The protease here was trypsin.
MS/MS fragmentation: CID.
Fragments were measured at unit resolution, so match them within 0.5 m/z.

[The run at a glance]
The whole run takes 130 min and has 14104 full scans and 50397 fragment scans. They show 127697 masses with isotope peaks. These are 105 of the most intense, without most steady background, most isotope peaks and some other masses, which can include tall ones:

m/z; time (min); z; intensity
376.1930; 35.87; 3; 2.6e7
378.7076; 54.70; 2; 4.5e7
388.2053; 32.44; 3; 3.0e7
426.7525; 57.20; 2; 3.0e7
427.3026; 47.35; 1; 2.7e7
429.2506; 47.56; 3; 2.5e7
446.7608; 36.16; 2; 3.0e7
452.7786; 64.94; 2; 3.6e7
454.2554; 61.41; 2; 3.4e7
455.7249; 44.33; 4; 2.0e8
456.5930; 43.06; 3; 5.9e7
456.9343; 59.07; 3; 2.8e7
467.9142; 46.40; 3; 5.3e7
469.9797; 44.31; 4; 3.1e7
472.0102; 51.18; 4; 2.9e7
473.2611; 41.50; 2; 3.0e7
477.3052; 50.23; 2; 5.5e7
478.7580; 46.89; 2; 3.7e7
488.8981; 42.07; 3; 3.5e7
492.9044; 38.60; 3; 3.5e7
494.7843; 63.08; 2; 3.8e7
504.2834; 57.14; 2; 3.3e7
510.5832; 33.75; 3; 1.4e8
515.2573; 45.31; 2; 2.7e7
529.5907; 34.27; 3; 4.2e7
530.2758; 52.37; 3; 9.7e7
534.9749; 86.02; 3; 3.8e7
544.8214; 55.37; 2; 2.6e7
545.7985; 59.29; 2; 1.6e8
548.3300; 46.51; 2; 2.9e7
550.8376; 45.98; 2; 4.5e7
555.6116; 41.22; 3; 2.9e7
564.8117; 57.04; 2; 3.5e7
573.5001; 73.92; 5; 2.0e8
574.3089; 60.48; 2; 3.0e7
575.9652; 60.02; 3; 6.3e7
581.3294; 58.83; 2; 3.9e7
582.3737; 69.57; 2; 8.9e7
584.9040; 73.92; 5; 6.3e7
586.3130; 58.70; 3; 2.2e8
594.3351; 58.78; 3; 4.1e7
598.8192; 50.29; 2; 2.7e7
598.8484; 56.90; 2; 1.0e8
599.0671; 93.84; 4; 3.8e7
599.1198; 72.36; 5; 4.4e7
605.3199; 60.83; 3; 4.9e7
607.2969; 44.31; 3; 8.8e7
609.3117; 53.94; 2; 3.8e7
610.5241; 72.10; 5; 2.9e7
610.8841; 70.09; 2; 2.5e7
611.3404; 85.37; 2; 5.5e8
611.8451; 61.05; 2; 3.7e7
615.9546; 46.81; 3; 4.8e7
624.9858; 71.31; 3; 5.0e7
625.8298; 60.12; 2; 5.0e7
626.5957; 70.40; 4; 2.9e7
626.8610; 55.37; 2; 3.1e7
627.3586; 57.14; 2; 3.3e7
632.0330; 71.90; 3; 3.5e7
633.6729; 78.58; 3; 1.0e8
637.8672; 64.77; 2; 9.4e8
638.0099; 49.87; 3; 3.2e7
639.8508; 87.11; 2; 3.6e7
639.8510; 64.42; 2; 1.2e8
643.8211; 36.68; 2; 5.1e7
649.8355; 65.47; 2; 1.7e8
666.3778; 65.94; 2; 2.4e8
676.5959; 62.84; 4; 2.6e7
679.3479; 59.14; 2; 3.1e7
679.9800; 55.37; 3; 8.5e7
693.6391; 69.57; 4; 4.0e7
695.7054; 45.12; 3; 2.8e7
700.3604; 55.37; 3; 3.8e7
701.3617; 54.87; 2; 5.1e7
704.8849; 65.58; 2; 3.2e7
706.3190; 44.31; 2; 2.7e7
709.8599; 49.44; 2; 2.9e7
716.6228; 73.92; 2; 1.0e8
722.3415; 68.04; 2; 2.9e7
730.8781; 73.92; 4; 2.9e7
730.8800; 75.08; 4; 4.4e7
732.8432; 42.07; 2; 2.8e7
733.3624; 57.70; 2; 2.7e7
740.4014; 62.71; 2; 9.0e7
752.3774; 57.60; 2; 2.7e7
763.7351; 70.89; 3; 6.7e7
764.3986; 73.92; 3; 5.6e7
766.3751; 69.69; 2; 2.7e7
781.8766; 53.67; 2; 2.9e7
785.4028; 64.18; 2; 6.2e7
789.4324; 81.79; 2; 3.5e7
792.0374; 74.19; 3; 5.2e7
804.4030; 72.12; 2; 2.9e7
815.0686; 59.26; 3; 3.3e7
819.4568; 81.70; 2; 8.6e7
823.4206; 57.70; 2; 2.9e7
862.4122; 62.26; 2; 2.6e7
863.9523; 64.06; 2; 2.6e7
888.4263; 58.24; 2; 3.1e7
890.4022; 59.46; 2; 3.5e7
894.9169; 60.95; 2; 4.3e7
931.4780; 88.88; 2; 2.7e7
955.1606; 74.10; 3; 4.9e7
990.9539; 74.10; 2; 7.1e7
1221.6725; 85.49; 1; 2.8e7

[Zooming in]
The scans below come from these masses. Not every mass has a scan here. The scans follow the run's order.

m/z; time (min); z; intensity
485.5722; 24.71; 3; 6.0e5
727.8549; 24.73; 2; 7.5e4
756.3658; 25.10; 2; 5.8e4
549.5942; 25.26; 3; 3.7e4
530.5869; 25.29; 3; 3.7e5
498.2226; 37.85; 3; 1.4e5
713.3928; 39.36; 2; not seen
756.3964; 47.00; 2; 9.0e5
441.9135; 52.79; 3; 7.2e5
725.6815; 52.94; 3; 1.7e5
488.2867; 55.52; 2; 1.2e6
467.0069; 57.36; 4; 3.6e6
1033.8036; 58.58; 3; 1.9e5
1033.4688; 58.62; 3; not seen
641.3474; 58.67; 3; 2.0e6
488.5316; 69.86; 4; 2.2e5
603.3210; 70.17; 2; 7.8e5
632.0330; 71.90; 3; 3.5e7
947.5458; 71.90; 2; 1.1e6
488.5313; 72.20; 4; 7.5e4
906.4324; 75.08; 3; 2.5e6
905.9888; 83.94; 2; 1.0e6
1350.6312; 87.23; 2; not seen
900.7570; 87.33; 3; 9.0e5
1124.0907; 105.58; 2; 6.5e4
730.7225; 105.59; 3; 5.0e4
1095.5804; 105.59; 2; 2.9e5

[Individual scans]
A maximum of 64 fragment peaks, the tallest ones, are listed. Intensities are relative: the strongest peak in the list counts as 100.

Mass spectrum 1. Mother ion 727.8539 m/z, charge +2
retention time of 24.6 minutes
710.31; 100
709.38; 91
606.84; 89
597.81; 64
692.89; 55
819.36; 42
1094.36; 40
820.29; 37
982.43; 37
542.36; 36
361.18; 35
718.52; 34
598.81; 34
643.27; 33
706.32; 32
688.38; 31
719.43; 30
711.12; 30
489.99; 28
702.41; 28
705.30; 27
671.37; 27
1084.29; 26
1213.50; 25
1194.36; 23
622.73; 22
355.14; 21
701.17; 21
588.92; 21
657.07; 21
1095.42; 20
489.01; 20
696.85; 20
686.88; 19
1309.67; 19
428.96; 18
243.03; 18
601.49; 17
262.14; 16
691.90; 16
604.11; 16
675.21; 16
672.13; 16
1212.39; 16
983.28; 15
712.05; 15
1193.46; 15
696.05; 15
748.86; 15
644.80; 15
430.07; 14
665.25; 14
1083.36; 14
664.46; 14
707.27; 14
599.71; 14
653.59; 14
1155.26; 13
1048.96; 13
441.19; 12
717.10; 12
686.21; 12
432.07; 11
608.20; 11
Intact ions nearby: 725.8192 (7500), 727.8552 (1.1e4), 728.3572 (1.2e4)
Fragment assignments: 262.14 (y2 +DK) | 361.18 (y3 +V) | 819.36 (y7) | 982.43 (y8 +Y) | 1083.36 (y9 +T) | 542.36 (y9(2+)) | 1212.39 (y10 +E) | 606.84 (y10(2+)) | 671.37 (y11(2+) +E) | 243.03 (b2 +LE) | 1094.36 (b9) | 1193.46 (b10 +V) | 608.20 (a5) | 983.28 (y8+i) | 1095.42 (b9+i)
Leading candidate: LEETYTNKDVDK (confident, 99%)

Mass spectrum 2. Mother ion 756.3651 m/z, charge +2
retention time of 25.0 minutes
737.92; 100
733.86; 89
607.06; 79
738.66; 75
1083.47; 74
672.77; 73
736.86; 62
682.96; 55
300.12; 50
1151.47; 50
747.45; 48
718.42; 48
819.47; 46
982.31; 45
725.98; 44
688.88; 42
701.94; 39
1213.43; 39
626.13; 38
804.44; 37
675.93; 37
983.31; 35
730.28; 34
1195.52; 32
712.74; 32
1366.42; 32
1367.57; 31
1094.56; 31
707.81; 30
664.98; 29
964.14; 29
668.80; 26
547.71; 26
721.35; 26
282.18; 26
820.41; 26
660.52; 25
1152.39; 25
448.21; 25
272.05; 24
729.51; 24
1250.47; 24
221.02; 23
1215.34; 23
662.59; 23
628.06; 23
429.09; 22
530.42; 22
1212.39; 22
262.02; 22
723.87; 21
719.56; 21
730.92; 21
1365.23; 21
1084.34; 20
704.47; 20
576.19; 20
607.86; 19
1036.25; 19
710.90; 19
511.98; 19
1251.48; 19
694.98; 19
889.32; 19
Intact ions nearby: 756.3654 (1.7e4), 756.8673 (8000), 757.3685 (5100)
Fragment assignments: 262.02 (y2 +DK) | 718.42 (y6) | 819.47 (y7 +T) | 982.31 (y8 +Y) | 1083.47 (y9 +T) | 1212.39 (y10 +E) | 607.06 (y10(2+)) | 300.12 (b2 +[Carbamidomethyl]-LE) | 429.09 (b3 +E) | 530.42 (b4 +T) | 1036.25 (b8) | 1151.47 (b9 +D) | 576.19 (b9(2+)) | 1250.47 (b10 +V) | 282.18 (b2-18) | 272.05 (a2) | 747.45 (p-18(2+)) | 719.56 (y6+i) | 820.41 (y7+i) | 983.31 (y8+i) | 1084.34 (y9+i) | 1152.39 (b9+i) | 1251.48 (b10+i)
Leading candidate: [Carbamidomethyl]-LEETYTNKDVDK (possible, 50%); LE[Carbamidomethyl]ETYTNKDVDK (unlikely, 20%); none of these (unlikely, 30%)
The peaks do not settle the modification site.

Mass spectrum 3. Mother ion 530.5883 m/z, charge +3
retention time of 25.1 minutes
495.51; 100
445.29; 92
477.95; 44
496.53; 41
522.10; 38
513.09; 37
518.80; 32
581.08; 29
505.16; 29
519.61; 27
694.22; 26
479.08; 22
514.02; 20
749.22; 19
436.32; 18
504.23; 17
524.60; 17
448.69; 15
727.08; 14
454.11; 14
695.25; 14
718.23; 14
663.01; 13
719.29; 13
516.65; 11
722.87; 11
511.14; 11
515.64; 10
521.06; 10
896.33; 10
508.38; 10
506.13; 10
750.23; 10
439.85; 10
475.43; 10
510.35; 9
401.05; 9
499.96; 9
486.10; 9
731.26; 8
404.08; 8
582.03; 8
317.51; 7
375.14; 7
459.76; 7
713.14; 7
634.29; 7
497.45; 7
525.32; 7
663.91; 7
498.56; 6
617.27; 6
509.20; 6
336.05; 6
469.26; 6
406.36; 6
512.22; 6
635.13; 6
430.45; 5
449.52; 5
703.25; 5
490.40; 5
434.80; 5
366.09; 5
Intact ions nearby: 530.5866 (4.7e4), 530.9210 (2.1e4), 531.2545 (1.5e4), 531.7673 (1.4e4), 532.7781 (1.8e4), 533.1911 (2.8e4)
Fragment assignments: 404.08 (y3 +KEK) | 634.29 (y5 +TE) | 749.22 (y6 +D) | 375.14 (y6(2+)) | 896.33 (y7 +F) | 448.69 (y7(2+)) | 505.16 (y8(2+) +I) | 663.01 (y11(2+) +EGE) | 727.08 (y12(2+) +Q) | 581.08 (b5) | 694.22 (b6 +I) | 617.27 (y5-17) | 524.60 (p-18(3+)) | 582.03 (b5+i) | 695.25 (b6+i) | 750.23 (y6+i)
Leading candidate: HQEGEIFDTEKEK (probable, 95%)

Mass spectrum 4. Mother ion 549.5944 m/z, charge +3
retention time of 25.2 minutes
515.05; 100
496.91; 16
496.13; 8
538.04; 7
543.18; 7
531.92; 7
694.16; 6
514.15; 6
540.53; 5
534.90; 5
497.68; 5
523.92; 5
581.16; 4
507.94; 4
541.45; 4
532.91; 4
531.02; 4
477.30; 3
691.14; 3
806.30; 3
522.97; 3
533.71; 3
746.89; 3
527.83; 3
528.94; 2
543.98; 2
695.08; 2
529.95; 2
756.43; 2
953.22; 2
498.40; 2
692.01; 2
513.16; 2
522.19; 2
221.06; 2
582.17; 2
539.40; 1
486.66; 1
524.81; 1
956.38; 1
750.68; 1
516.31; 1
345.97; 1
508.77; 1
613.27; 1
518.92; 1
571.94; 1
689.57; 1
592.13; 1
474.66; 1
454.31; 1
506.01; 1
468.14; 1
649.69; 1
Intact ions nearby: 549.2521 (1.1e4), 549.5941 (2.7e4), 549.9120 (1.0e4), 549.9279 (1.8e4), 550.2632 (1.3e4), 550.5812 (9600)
Fragment assignments: 806.30 (y6) | 477.30 (y7(2+) +F) | 581.16 (b5) | 694.16 (b6 +I) | 582.17 (b5+i) | 695.08 (b6+i)
Leading candidate: HQEGEIFDTE[Carbamidomethyl]KEK (unlikely, 15%); HQEGEIFDTEKE[Carbamidomethyl]K (unlikely, 10%); HQEGEIFDTEK[Carbamidomethyl]EK (unlikely, 10%); none of these (likely, 65%)
The peaks do not settle the modification site.

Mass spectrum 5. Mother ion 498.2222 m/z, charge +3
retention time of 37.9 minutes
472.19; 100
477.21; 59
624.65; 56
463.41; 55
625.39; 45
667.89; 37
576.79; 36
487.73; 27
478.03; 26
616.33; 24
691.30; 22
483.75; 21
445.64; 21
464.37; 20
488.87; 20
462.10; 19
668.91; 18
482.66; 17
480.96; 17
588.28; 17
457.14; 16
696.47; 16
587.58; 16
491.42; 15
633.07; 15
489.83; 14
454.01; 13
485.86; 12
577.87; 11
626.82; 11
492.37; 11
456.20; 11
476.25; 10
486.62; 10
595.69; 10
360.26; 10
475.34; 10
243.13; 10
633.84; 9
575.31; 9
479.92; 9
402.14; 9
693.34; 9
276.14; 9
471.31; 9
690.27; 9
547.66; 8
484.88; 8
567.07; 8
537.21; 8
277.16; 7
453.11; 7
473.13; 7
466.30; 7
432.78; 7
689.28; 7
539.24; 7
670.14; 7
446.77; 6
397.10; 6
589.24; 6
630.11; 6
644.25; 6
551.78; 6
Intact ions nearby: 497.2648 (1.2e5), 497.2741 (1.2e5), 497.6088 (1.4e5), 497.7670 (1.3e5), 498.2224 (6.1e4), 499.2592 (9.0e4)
Fragment assignments: 360.26 (y2 +FH[Carbamidomethyl]) | 475.34 (y3 +D) | 537.21 (y8(2+)) | 667.89 (y10(2+) +C[Carbamidomethyl]T) | 696.47 (y11(2+) +G) | 397.10 (b7(2+)) | 402.14 (b4-18) | 539.24 (a5)
Leading candidate: TGC[Carbamidomethyl]TFPEKPDFH[Carbamidomethyl] (possible, 45%); TGC[Carbamidomethyl]TFPEKPD[Carbamidomethyl]FH (unlikely, 15%); TGC[Carbamidomethyl]TFPE[Carbamidomethyl]KPDFH (unlikely, 5%); TGC[Carbamidomethyl]TFPEK[Carbamidomethyl]PDFH (unlikely, 5%); none of these (unlikely, 30%)
The peaks do not settle the modification site.

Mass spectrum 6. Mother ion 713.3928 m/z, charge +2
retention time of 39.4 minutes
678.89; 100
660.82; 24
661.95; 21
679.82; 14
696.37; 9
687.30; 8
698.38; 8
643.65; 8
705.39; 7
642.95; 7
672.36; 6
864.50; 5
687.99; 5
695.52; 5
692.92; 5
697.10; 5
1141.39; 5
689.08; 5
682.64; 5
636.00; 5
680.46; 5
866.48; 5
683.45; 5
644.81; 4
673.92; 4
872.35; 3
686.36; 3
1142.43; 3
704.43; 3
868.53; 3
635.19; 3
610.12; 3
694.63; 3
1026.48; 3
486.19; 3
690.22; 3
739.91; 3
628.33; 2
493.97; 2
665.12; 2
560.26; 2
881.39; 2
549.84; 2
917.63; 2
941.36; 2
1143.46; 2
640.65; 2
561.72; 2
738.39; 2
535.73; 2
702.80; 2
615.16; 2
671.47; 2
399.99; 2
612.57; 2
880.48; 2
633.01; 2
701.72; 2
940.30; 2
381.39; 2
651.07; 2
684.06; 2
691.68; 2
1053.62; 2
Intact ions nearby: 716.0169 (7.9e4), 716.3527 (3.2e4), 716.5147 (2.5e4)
Fragment assignments: 486.19 (y4) | 672.36 (y6 +AD) | 866.48 (y8 +PP) | 1026.48 (y9 +C[Carbamidomethyl]) | 1141.39 (y10 +D) | 560.26 (b4) | 1142.43 (y10+i)
Leading candidate: [Carbamidomethyl]-VKDC[Carbamidomethyl]PPADLIIK (possible, 40%); none of these (possible, 60%)

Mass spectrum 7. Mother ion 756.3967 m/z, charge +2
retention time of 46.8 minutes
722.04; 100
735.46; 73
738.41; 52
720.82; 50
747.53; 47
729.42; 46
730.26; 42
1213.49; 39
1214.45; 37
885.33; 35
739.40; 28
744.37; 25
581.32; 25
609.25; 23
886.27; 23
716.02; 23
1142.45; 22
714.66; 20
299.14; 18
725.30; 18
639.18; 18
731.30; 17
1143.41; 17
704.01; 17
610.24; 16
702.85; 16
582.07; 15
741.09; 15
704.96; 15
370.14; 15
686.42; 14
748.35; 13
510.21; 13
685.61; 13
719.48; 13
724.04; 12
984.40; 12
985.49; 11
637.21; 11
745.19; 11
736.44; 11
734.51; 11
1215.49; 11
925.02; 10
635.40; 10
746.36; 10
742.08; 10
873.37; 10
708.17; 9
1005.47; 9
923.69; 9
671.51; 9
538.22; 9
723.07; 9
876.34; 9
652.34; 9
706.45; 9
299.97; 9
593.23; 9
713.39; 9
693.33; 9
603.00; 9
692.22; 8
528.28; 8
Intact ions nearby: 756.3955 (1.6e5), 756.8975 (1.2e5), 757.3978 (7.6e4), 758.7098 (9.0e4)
Fragment assignments: 639.18 (y5) | 738.41 (y6 +V) | 885.33 (y7 +F) | 984.40 (y8 +V) | 1142.45 (y10 +GT) | 1213.49 (y11 +A) | 299.14 (b2 +[Carbamidomethyl]-LQ) | 370.14 (b3 +A) | 528.28 (b5 +GT) | 873.37 (b8 +VFV) | 510.21 (b5-18) | 609.25 (b6-18) | 747.53 (p-18(2+)) | 739.40 (y6+i) | 886.27 (y7+i) | 1143.41 (y10+i) | 1214.45 (y11+i)
Leading candidate: [Carbamidomethyl]-LQAGTVFVNTYNK (probable, 85%); none of these (unlikely, 15%)

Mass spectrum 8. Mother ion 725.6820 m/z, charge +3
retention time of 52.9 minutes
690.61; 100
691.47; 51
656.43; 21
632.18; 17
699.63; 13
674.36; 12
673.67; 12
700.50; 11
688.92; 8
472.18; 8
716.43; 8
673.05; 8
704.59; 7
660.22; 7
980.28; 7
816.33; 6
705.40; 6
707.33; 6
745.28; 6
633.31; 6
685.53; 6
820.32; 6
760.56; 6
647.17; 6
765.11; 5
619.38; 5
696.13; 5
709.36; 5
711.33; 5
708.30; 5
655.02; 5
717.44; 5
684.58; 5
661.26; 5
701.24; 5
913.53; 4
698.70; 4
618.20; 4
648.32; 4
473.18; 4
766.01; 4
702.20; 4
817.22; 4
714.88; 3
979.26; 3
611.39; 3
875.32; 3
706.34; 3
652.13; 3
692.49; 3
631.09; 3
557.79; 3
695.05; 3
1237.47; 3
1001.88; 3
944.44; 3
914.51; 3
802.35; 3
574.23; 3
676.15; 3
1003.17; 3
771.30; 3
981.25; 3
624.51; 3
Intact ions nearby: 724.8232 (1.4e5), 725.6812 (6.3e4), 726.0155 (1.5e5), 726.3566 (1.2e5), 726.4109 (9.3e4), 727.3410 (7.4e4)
Fragment assignments: 656.43 (y6) | 611.39 (y10(2+)) | 647.17 (b5)
Leading candidate: [Carbamidomethyl]-HTTSYPPLC[Carbamidomethyl]YQNPEAALR (unlikely, 35%); none of these (likely, 65%)

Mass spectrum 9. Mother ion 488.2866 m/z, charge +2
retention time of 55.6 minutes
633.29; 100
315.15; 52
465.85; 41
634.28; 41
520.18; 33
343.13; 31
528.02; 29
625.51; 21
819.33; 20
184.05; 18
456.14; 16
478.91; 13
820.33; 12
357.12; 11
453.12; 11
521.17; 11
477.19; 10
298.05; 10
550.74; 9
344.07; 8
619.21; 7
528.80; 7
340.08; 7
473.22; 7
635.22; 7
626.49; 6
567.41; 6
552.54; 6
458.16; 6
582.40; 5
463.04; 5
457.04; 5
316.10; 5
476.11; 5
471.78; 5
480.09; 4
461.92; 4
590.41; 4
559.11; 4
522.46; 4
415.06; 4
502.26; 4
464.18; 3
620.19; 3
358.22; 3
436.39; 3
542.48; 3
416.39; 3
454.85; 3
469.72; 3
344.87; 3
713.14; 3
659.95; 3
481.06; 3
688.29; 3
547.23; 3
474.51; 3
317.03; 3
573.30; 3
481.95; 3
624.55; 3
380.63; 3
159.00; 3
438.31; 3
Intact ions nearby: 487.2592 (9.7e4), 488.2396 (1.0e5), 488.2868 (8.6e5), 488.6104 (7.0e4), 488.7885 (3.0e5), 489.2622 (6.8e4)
Fragment assignments: 357.12 (y3 +PIK) | 520.18 (y4 +Y) | 633.29 (y5 +I) | 819.33 (y6 +W) | 343.13 (b2 +[Carbamidomethyl]-VW) | 456.14 (b3 +I) | 619.21 (b4 +Y) | 340.08 (y3-17) | 315.15 (a2) | 688.29 (a5) | 159.00 (imm(W)) | 358.22 (y3+i) | 457.04 (b3+i) | 521.17 (y4+i) | 620.19 (b4+i) | 634.28 (y5+i) | 820.33 (y6+i)
Leading candidate: [Carbamidomethyl]-VWIYPIK (probable, 85%); none of these (unlikely, 15%)

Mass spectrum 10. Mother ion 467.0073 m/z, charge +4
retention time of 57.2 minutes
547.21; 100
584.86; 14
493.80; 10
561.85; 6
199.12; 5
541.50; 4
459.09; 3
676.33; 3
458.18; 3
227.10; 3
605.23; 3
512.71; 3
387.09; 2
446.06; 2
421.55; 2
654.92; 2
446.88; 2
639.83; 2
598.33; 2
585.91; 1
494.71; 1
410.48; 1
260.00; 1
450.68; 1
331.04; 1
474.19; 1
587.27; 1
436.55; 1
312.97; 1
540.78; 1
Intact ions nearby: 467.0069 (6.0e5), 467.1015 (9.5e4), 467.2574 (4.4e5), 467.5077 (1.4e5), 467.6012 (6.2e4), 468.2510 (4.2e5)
Fragment assignments: 547.21 (y14(3+)) | 584.86 (y15(3+) +L) | 227.10 (b2 +LL) | 199.12 (a2) | 493.80 (y13(3+) or b13(3+))
Leading candidate: LLC[Carbamidomethyl]GLLSDRLHISPDR (confident, 99%)

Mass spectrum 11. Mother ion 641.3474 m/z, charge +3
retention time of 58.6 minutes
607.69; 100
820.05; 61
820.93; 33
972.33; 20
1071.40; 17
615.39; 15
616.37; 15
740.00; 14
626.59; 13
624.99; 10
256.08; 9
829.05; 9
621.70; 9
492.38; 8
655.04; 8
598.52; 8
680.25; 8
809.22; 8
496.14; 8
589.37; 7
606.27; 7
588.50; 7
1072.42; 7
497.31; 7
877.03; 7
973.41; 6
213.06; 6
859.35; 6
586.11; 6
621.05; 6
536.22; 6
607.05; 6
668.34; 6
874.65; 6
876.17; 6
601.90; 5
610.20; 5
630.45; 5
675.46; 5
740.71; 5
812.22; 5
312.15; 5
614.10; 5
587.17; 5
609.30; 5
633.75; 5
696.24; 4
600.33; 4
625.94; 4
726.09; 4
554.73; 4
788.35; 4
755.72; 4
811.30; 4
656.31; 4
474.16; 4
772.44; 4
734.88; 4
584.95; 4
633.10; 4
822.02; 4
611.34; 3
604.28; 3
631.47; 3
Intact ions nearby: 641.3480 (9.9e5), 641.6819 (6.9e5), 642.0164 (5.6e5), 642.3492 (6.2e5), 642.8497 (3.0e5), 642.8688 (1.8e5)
Fragment assignments: 474.16 (y4) | 598.52 (y10(2+)) | 655.04 (y11(2+) +L) | 740.00 (y13(2+) +GL) | 820.05 (y14(2+) +C[Carbamidomethyl]) | 668.34 (b11(2+)) | 874.65 (b15(2+)) | 256.08 (a2)
Leading candidate: [Carbamidomethyl]-LLC[Carbamidomethyl]GLLSDRLHISPDR (probable, 85%); none of these (unlikely, 15%)

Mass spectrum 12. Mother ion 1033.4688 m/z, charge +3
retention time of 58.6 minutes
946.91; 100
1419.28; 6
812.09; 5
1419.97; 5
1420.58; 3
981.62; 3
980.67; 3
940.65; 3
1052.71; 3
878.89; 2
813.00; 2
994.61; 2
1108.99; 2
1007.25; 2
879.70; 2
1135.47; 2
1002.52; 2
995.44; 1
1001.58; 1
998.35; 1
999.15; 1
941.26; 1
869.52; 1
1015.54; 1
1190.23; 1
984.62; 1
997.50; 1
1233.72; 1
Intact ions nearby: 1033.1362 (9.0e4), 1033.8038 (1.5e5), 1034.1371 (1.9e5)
Fragment assignments: 812.09 (y15(2+)) | 994.61 (y18(2+) +SYD) | 1108.99 (y20(2+) +ID) | 1419.28 (y25(2+)) | 946.91 (y25(3+))
Leading candidate: FLPC[Carbamidomethyl]NSYIDSYDPSTGEVYC[Carbamidomethyl]KVPNSGK isolated at M+1 (probable, 90%)

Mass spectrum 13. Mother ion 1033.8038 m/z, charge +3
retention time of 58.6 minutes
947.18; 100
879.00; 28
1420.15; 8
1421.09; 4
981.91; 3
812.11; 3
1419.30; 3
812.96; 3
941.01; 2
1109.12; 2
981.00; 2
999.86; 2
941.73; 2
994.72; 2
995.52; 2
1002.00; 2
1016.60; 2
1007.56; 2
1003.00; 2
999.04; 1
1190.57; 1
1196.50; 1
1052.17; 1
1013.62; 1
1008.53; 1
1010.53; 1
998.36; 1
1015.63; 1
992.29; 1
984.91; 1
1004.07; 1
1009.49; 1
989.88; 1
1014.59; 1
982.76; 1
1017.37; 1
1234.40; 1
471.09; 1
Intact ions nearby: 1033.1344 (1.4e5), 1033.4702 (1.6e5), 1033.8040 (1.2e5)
Fragment assignments: 812.11 (y15(2+)) | 1419.30 (y25(2+))
Leading candidate: FLPC[Carbamidomethyl]NSYIDSYDPSTGEVYC[Carbamidomethyl]KVPNSGK isolated at M+2 (possible, 50%); FLPC[Carbamidomethyl]NSYIDSYDPSTGEVYC[Carbamidomethyl]KVPN[Deamidated]SGK isolated at M+1 (unlikely, 10%); none of these (possible, 40%)
Deamidation and a 13C precursor both add about 1 Da.

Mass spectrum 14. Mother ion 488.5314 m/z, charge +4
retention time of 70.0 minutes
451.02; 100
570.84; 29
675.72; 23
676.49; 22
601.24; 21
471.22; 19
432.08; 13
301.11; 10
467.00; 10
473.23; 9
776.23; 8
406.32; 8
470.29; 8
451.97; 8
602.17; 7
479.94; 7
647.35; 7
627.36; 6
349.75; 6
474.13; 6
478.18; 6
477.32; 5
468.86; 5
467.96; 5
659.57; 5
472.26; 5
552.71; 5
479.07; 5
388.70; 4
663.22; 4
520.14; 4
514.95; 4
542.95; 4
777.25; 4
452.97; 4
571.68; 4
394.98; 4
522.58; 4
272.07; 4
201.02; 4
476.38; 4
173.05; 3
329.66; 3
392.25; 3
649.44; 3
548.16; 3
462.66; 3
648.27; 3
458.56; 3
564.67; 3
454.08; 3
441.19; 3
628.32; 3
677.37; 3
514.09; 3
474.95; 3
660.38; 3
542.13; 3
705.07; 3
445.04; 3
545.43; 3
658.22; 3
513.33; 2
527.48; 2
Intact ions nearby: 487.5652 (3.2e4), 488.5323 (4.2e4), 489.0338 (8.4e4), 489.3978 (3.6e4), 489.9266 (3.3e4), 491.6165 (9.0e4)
Fragment assignments: none made
Leading candidate: no peptide assigned

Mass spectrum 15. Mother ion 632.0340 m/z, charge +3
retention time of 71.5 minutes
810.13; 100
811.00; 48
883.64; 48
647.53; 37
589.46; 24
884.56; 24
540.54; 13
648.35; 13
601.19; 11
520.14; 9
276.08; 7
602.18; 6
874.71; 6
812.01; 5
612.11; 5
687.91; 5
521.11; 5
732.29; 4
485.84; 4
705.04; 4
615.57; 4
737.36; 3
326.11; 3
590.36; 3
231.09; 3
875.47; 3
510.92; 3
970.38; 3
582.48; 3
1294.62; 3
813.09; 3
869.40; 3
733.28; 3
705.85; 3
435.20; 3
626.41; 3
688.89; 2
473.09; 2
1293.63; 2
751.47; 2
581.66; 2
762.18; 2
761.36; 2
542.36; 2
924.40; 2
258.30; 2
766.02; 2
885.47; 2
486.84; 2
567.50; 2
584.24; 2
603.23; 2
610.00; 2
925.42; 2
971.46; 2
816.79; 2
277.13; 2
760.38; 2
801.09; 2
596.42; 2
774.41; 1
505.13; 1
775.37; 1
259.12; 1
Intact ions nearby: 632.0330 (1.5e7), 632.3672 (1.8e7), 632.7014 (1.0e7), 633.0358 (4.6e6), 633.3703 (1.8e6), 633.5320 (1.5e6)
Fragment assignments: 520.14 (y4) | 732.29 (y6 +VL) | 869.40 (y7 +H) | 435.20 (y7(2+)) | 970.38 (y8 +T) | 485.84 (y8(2+)) | 1293.63 (y11 +PLI) | 647.53 (y11(2+)) | 705.04 (y12(2+) +D) | 761.36 (y13(2+) +L) | 883.64 (y15(2+) +FP) | 589.46 (y15(3+)) | 601.19 (b5) | 924.40 (b8 +PLI) | 581.66 (b10(2+) +TH) | 687.91 (b12(2+) +VL) | 540.54 (y14(3+) or b14(3+)) | 810.13 (y14(2+) or b14(2+)) | 602.18 (b5+i) | 733.28 (y6+i) | 971.46 (y8+i)
Leading candidate: KFPLDPLITHVLPFEK (confident, 99%)

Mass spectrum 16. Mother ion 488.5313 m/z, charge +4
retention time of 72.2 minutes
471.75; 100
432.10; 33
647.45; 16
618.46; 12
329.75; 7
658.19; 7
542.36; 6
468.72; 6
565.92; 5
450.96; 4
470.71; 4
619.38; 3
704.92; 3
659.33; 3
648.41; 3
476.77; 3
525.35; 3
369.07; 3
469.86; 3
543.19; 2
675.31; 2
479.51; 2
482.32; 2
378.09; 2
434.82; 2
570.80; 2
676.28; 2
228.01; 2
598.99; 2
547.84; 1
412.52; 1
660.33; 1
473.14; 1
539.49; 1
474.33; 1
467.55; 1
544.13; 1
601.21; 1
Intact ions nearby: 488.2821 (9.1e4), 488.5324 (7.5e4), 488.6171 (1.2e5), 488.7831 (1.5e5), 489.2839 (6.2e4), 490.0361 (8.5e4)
Fragment assignments: 647.45 (y11(2+)) | 432.10 (y11(3+)) | 704.92 (y12(2+) +D) | 658.19 (b5) | 329.75 (b5(2+)) | 525.35 (b4-18) | 659.33 (b5+i)
Leading candidate: [Carbamidomethyl]-KFPLDPLITHVLPFEK (unlikely, 35%); none of these (likely, 65%)

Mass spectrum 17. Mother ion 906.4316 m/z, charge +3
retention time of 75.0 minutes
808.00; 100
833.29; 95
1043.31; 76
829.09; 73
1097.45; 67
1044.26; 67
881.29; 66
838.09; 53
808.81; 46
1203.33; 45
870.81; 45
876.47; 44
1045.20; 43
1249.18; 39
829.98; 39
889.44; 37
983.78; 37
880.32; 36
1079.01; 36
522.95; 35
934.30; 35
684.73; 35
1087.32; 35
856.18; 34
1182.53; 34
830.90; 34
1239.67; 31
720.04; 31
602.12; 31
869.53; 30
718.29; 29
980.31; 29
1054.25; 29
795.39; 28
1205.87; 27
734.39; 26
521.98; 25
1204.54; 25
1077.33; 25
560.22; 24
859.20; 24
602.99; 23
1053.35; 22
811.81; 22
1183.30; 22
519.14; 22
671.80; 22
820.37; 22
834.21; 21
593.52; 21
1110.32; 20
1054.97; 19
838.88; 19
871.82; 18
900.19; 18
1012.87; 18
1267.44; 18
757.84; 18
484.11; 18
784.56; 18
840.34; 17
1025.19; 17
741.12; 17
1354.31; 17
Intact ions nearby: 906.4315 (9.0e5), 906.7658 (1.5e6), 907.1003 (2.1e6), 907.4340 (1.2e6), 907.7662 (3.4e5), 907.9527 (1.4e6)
Fragment assignments: 519.14 (y3 +WWK) | 734.39 (y5 +SQ) | 1043.31 (y8 +PPD) | 1203.33 (y9 +C[Carbamidomethyl]) | 808.00 (y12(2+) +PWQ) | 980.31 (y15(2+) +DKT) | 1053.35 (y16(2+) +F) | 1182.53 (y18(2+) +EQ) | 484.11 (b4) | 757.84 (b12(2+)) | 838.09 (b13(2+) +C[Carbamidomethyl])
Leading candidate: QLLEQFDKTPWQC[Carbamidomethyl]PPDSQWWK (probable, 90%)

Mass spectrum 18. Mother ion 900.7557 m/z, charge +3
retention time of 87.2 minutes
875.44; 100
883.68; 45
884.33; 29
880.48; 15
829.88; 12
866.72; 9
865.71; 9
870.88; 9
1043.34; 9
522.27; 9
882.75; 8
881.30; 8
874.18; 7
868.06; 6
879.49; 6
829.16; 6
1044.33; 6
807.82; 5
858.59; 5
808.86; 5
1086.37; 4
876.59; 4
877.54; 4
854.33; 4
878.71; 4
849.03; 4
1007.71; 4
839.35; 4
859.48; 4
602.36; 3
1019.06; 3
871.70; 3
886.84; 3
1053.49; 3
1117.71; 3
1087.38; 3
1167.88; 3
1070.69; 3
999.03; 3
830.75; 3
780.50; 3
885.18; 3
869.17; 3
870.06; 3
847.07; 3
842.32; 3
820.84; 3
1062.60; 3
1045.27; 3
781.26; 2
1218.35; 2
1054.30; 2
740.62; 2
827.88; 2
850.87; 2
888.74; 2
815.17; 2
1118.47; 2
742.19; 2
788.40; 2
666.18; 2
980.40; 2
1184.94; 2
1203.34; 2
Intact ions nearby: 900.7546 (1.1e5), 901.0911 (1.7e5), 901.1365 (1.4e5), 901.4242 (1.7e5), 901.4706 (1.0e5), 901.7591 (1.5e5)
Fragment assignments: 1043.34 (y8) | 522.27 (y8(2+)) | 829.88 (b13(2+)) | 1044.33 (y8+i)
Leading candidate: [Gln->pyro-Glu]-QLLEQFDKTPWQC[Carbamidomethyl]PPDSQWWK (confident, 99%)

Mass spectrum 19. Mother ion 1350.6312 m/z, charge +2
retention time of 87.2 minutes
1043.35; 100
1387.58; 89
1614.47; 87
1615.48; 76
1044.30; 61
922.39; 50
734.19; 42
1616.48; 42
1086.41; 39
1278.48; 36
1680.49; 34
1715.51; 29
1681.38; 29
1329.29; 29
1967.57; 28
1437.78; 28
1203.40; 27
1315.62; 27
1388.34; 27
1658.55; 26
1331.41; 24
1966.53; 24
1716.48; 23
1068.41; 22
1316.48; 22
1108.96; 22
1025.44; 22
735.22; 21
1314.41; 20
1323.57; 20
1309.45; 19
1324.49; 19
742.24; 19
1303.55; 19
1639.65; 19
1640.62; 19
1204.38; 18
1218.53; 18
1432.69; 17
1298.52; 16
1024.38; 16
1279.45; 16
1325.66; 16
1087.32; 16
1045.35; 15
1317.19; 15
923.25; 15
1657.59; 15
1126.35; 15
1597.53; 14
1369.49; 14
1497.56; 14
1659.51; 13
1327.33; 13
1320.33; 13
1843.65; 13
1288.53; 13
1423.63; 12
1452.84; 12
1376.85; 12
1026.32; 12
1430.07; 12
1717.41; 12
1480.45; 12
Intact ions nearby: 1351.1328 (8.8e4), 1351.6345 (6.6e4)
Against scan 17, the neutral mass is about 17.03 Da lighter. Shared peaks include scan 17's y5, y8 and y9.
Fragment assignments: 734.19 (y5) | 1043.35 (y8 +PPD) | 1203.40 (y9 +C[Carbamidomethyl]) | 1331.41 (y10 +Q) | 1614.47 (y12 +PW) | 1715.51 (y13 +T) | 1843.65 (y14 +K) | 922.39 (y14(2+)) | 742.24 (b6) | 1086.41 (b9 +DKT) | 1369.49 (b11 +PW) | 1497.56 (b12 +Q) | 1657.59 (b13 +C[Carbamidomethyl]) | 1314.41 (y10-17) | 1597.53 (y12-17) | 1068.41 (b9-18) | 1639.65 (b13-18) | 735.22 (y5+i) | 1044.30 (y8+i) | 1087.32 (b9+i) | 1204.38 (y9+i) | 1615.48 (y12+i) | 1716.48 (y13+i)
Leading candidate: [Gln->pyro-Glu]-QLLEQFDKTPWQC[Carbamidomethyl]PPDSQWWK (probable, 90%)

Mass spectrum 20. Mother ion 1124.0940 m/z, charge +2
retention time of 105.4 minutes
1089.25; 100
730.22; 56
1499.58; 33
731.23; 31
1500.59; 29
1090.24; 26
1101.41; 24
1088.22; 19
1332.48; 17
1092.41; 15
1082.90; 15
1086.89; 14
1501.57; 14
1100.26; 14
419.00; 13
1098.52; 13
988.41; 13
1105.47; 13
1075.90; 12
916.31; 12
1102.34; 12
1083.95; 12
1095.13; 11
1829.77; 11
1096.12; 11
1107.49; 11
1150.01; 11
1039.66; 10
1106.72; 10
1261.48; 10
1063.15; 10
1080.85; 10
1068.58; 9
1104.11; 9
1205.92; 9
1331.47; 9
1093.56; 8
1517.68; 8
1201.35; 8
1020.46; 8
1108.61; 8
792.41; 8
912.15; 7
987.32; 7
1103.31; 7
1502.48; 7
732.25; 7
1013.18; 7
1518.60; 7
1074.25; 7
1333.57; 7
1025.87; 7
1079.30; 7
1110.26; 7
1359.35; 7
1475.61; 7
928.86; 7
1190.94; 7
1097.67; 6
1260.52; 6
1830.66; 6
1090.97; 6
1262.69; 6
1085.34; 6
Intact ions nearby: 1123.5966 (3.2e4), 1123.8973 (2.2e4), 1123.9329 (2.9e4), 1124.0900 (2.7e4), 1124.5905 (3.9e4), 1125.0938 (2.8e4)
Fragment assignments: 419.00 (y4) | 730.22 (y7 +PTL) | 916.31 (y9 +SV) | 987.32 (y10 +A) | 1100.26 (y11 +L) | 1260.52 (b12) | 1331.47 (b13 +A) | 1517.68 (b15 +SV) | 1499.58 (b15-18) | 731.23 (y7+i) | 1500.59 (b15-18+i) | 1518.60 (b15+i)
Leading candidate: [Carbamidomethyl]-GVDIYTGLLSALASVPTLPSES (possible, 40%); none of these (possible, 60%)

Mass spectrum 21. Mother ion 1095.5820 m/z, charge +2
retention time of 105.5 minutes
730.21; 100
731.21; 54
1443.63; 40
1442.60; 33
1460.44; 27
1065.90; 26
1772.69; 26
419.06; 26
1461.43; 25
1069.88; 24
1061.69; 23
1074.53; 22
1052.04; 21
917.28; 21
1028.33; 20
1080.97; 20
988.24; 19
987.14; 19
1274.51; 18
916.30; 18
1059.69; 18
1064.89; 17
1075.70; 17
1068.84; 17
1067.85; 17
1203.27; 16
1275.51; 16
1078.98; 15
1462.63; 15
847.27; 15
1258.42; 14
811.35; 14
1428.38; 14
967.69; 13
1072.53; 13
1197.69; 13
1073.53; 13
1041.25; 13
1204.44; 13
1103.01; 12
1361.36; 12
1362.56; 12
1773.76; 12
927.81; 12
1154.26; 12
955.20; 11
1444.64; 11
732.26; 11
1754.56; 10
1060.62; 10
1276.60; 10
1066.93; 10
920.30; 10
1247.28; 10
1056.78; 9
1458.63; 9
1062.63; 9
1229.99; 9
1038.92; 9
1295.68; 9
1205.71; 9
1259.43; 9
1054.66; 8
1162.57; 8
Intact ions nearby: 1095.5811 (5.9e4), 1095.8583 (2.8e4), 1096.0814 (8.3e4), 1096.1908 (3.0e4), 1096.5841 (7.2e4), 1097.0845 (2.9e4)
Fragment assignments: 419.06 (y4) | 730.21 (y7 +PTL) | 916.30 (y9 +SV) | 1258.42 (y13) | 1274.51 (b13) | 1442.60 (b15-18) | 1443.63 (b15-17) | 731.21 (y7+i) | 1259.43 (y13+i) | 1275.51 (b13+i) | 1444.64 (b15-17+i)
Leading candidate: GVDIYTGLLSALASVPTLPSES (probable, 90%)

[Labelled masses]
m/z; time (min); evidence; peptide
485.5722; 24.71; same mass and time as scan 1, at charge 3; LEETYTNKDVDK
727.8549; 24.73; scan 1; LEETYTNKDVDK
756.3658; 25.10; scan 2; [Carbamidomethyl]-LEETYTNKDVDK (only a guess)
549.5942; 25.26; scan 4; HQEGEIFDTE[Carbamidomethyl]KEK (only a guess)
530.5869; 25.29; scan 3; HQEGEIFDTEKEK
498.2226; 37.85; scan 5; TGC[Carbamidomethyl]TFPEKPDFH[Carbamidomethyl] (only a guess)
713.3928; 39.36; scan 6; [Carbamidomethyl]-VKDC[Carbamidomethyl]PPADLIIK (only a guess)
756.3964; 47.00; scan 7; [Carbamidomethyl]-LQAGTVFVNTYNK
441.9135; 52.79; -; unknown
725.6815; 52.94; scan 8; [Carbamidomethyl]-HTTSYPPLC[Carbamidomethyl]YQNPEAALR (only a guess)
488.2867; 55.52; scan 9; [Carbamidomethyl]-VWIYPIK
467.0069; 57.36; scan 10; LLC[Carbamidomethyl]GLLSDRLHISPDR
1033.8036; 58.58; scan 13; FLPC[Carbamidomethyl]NSYIDSYDPSTGEVYC[Carbamidomethyl]KVPNSGK isolated at M+2 (only a guess)
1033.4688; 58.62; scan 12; FLPC[Carbamidomethyl]NSYIDSYDPSTGEVYC[Carbamidomethyl]KVPNSGK isolated at M+1
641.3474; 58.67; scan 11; [Carbamidomethyl]-LLC[Carbamidomethyl]GLLSDRLHISPDR
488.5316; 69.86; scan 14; unknown
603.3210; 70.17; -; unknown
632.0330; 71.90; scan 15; KFPLDPLITHVLPFEK
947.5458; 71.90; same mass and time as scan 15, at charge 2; KFPLDPLITHVLPFEK
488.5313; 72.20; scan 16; [Carbamidomethyl]-KFPLDPLITHVLPFEK (only a guess)
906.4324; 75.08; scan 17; QLLEQFDKTPWQC[Carbamidomethyl]PPDSQWWK
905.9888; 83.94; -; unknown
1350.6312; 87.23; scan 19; [Gln->pyro-Glu]-QLLEQFDKTPWQC[Carbamidomethyl]PPDSQWWK
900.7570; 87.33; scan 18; [Gln->pyro-Glu]-QLLEQFDKTPWQC[Carbamidomethyl]PPDSQWWK
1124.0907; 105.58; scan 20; [Carbamidomethyl]-GVDIYTGLLSALASVPTLPSES (only a guess)
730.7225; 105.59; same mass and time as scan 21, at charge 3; GVDIYTGLLSALASVPTLPSES
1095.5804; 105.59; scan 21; GVDIYTGLLSALASVPTLPSES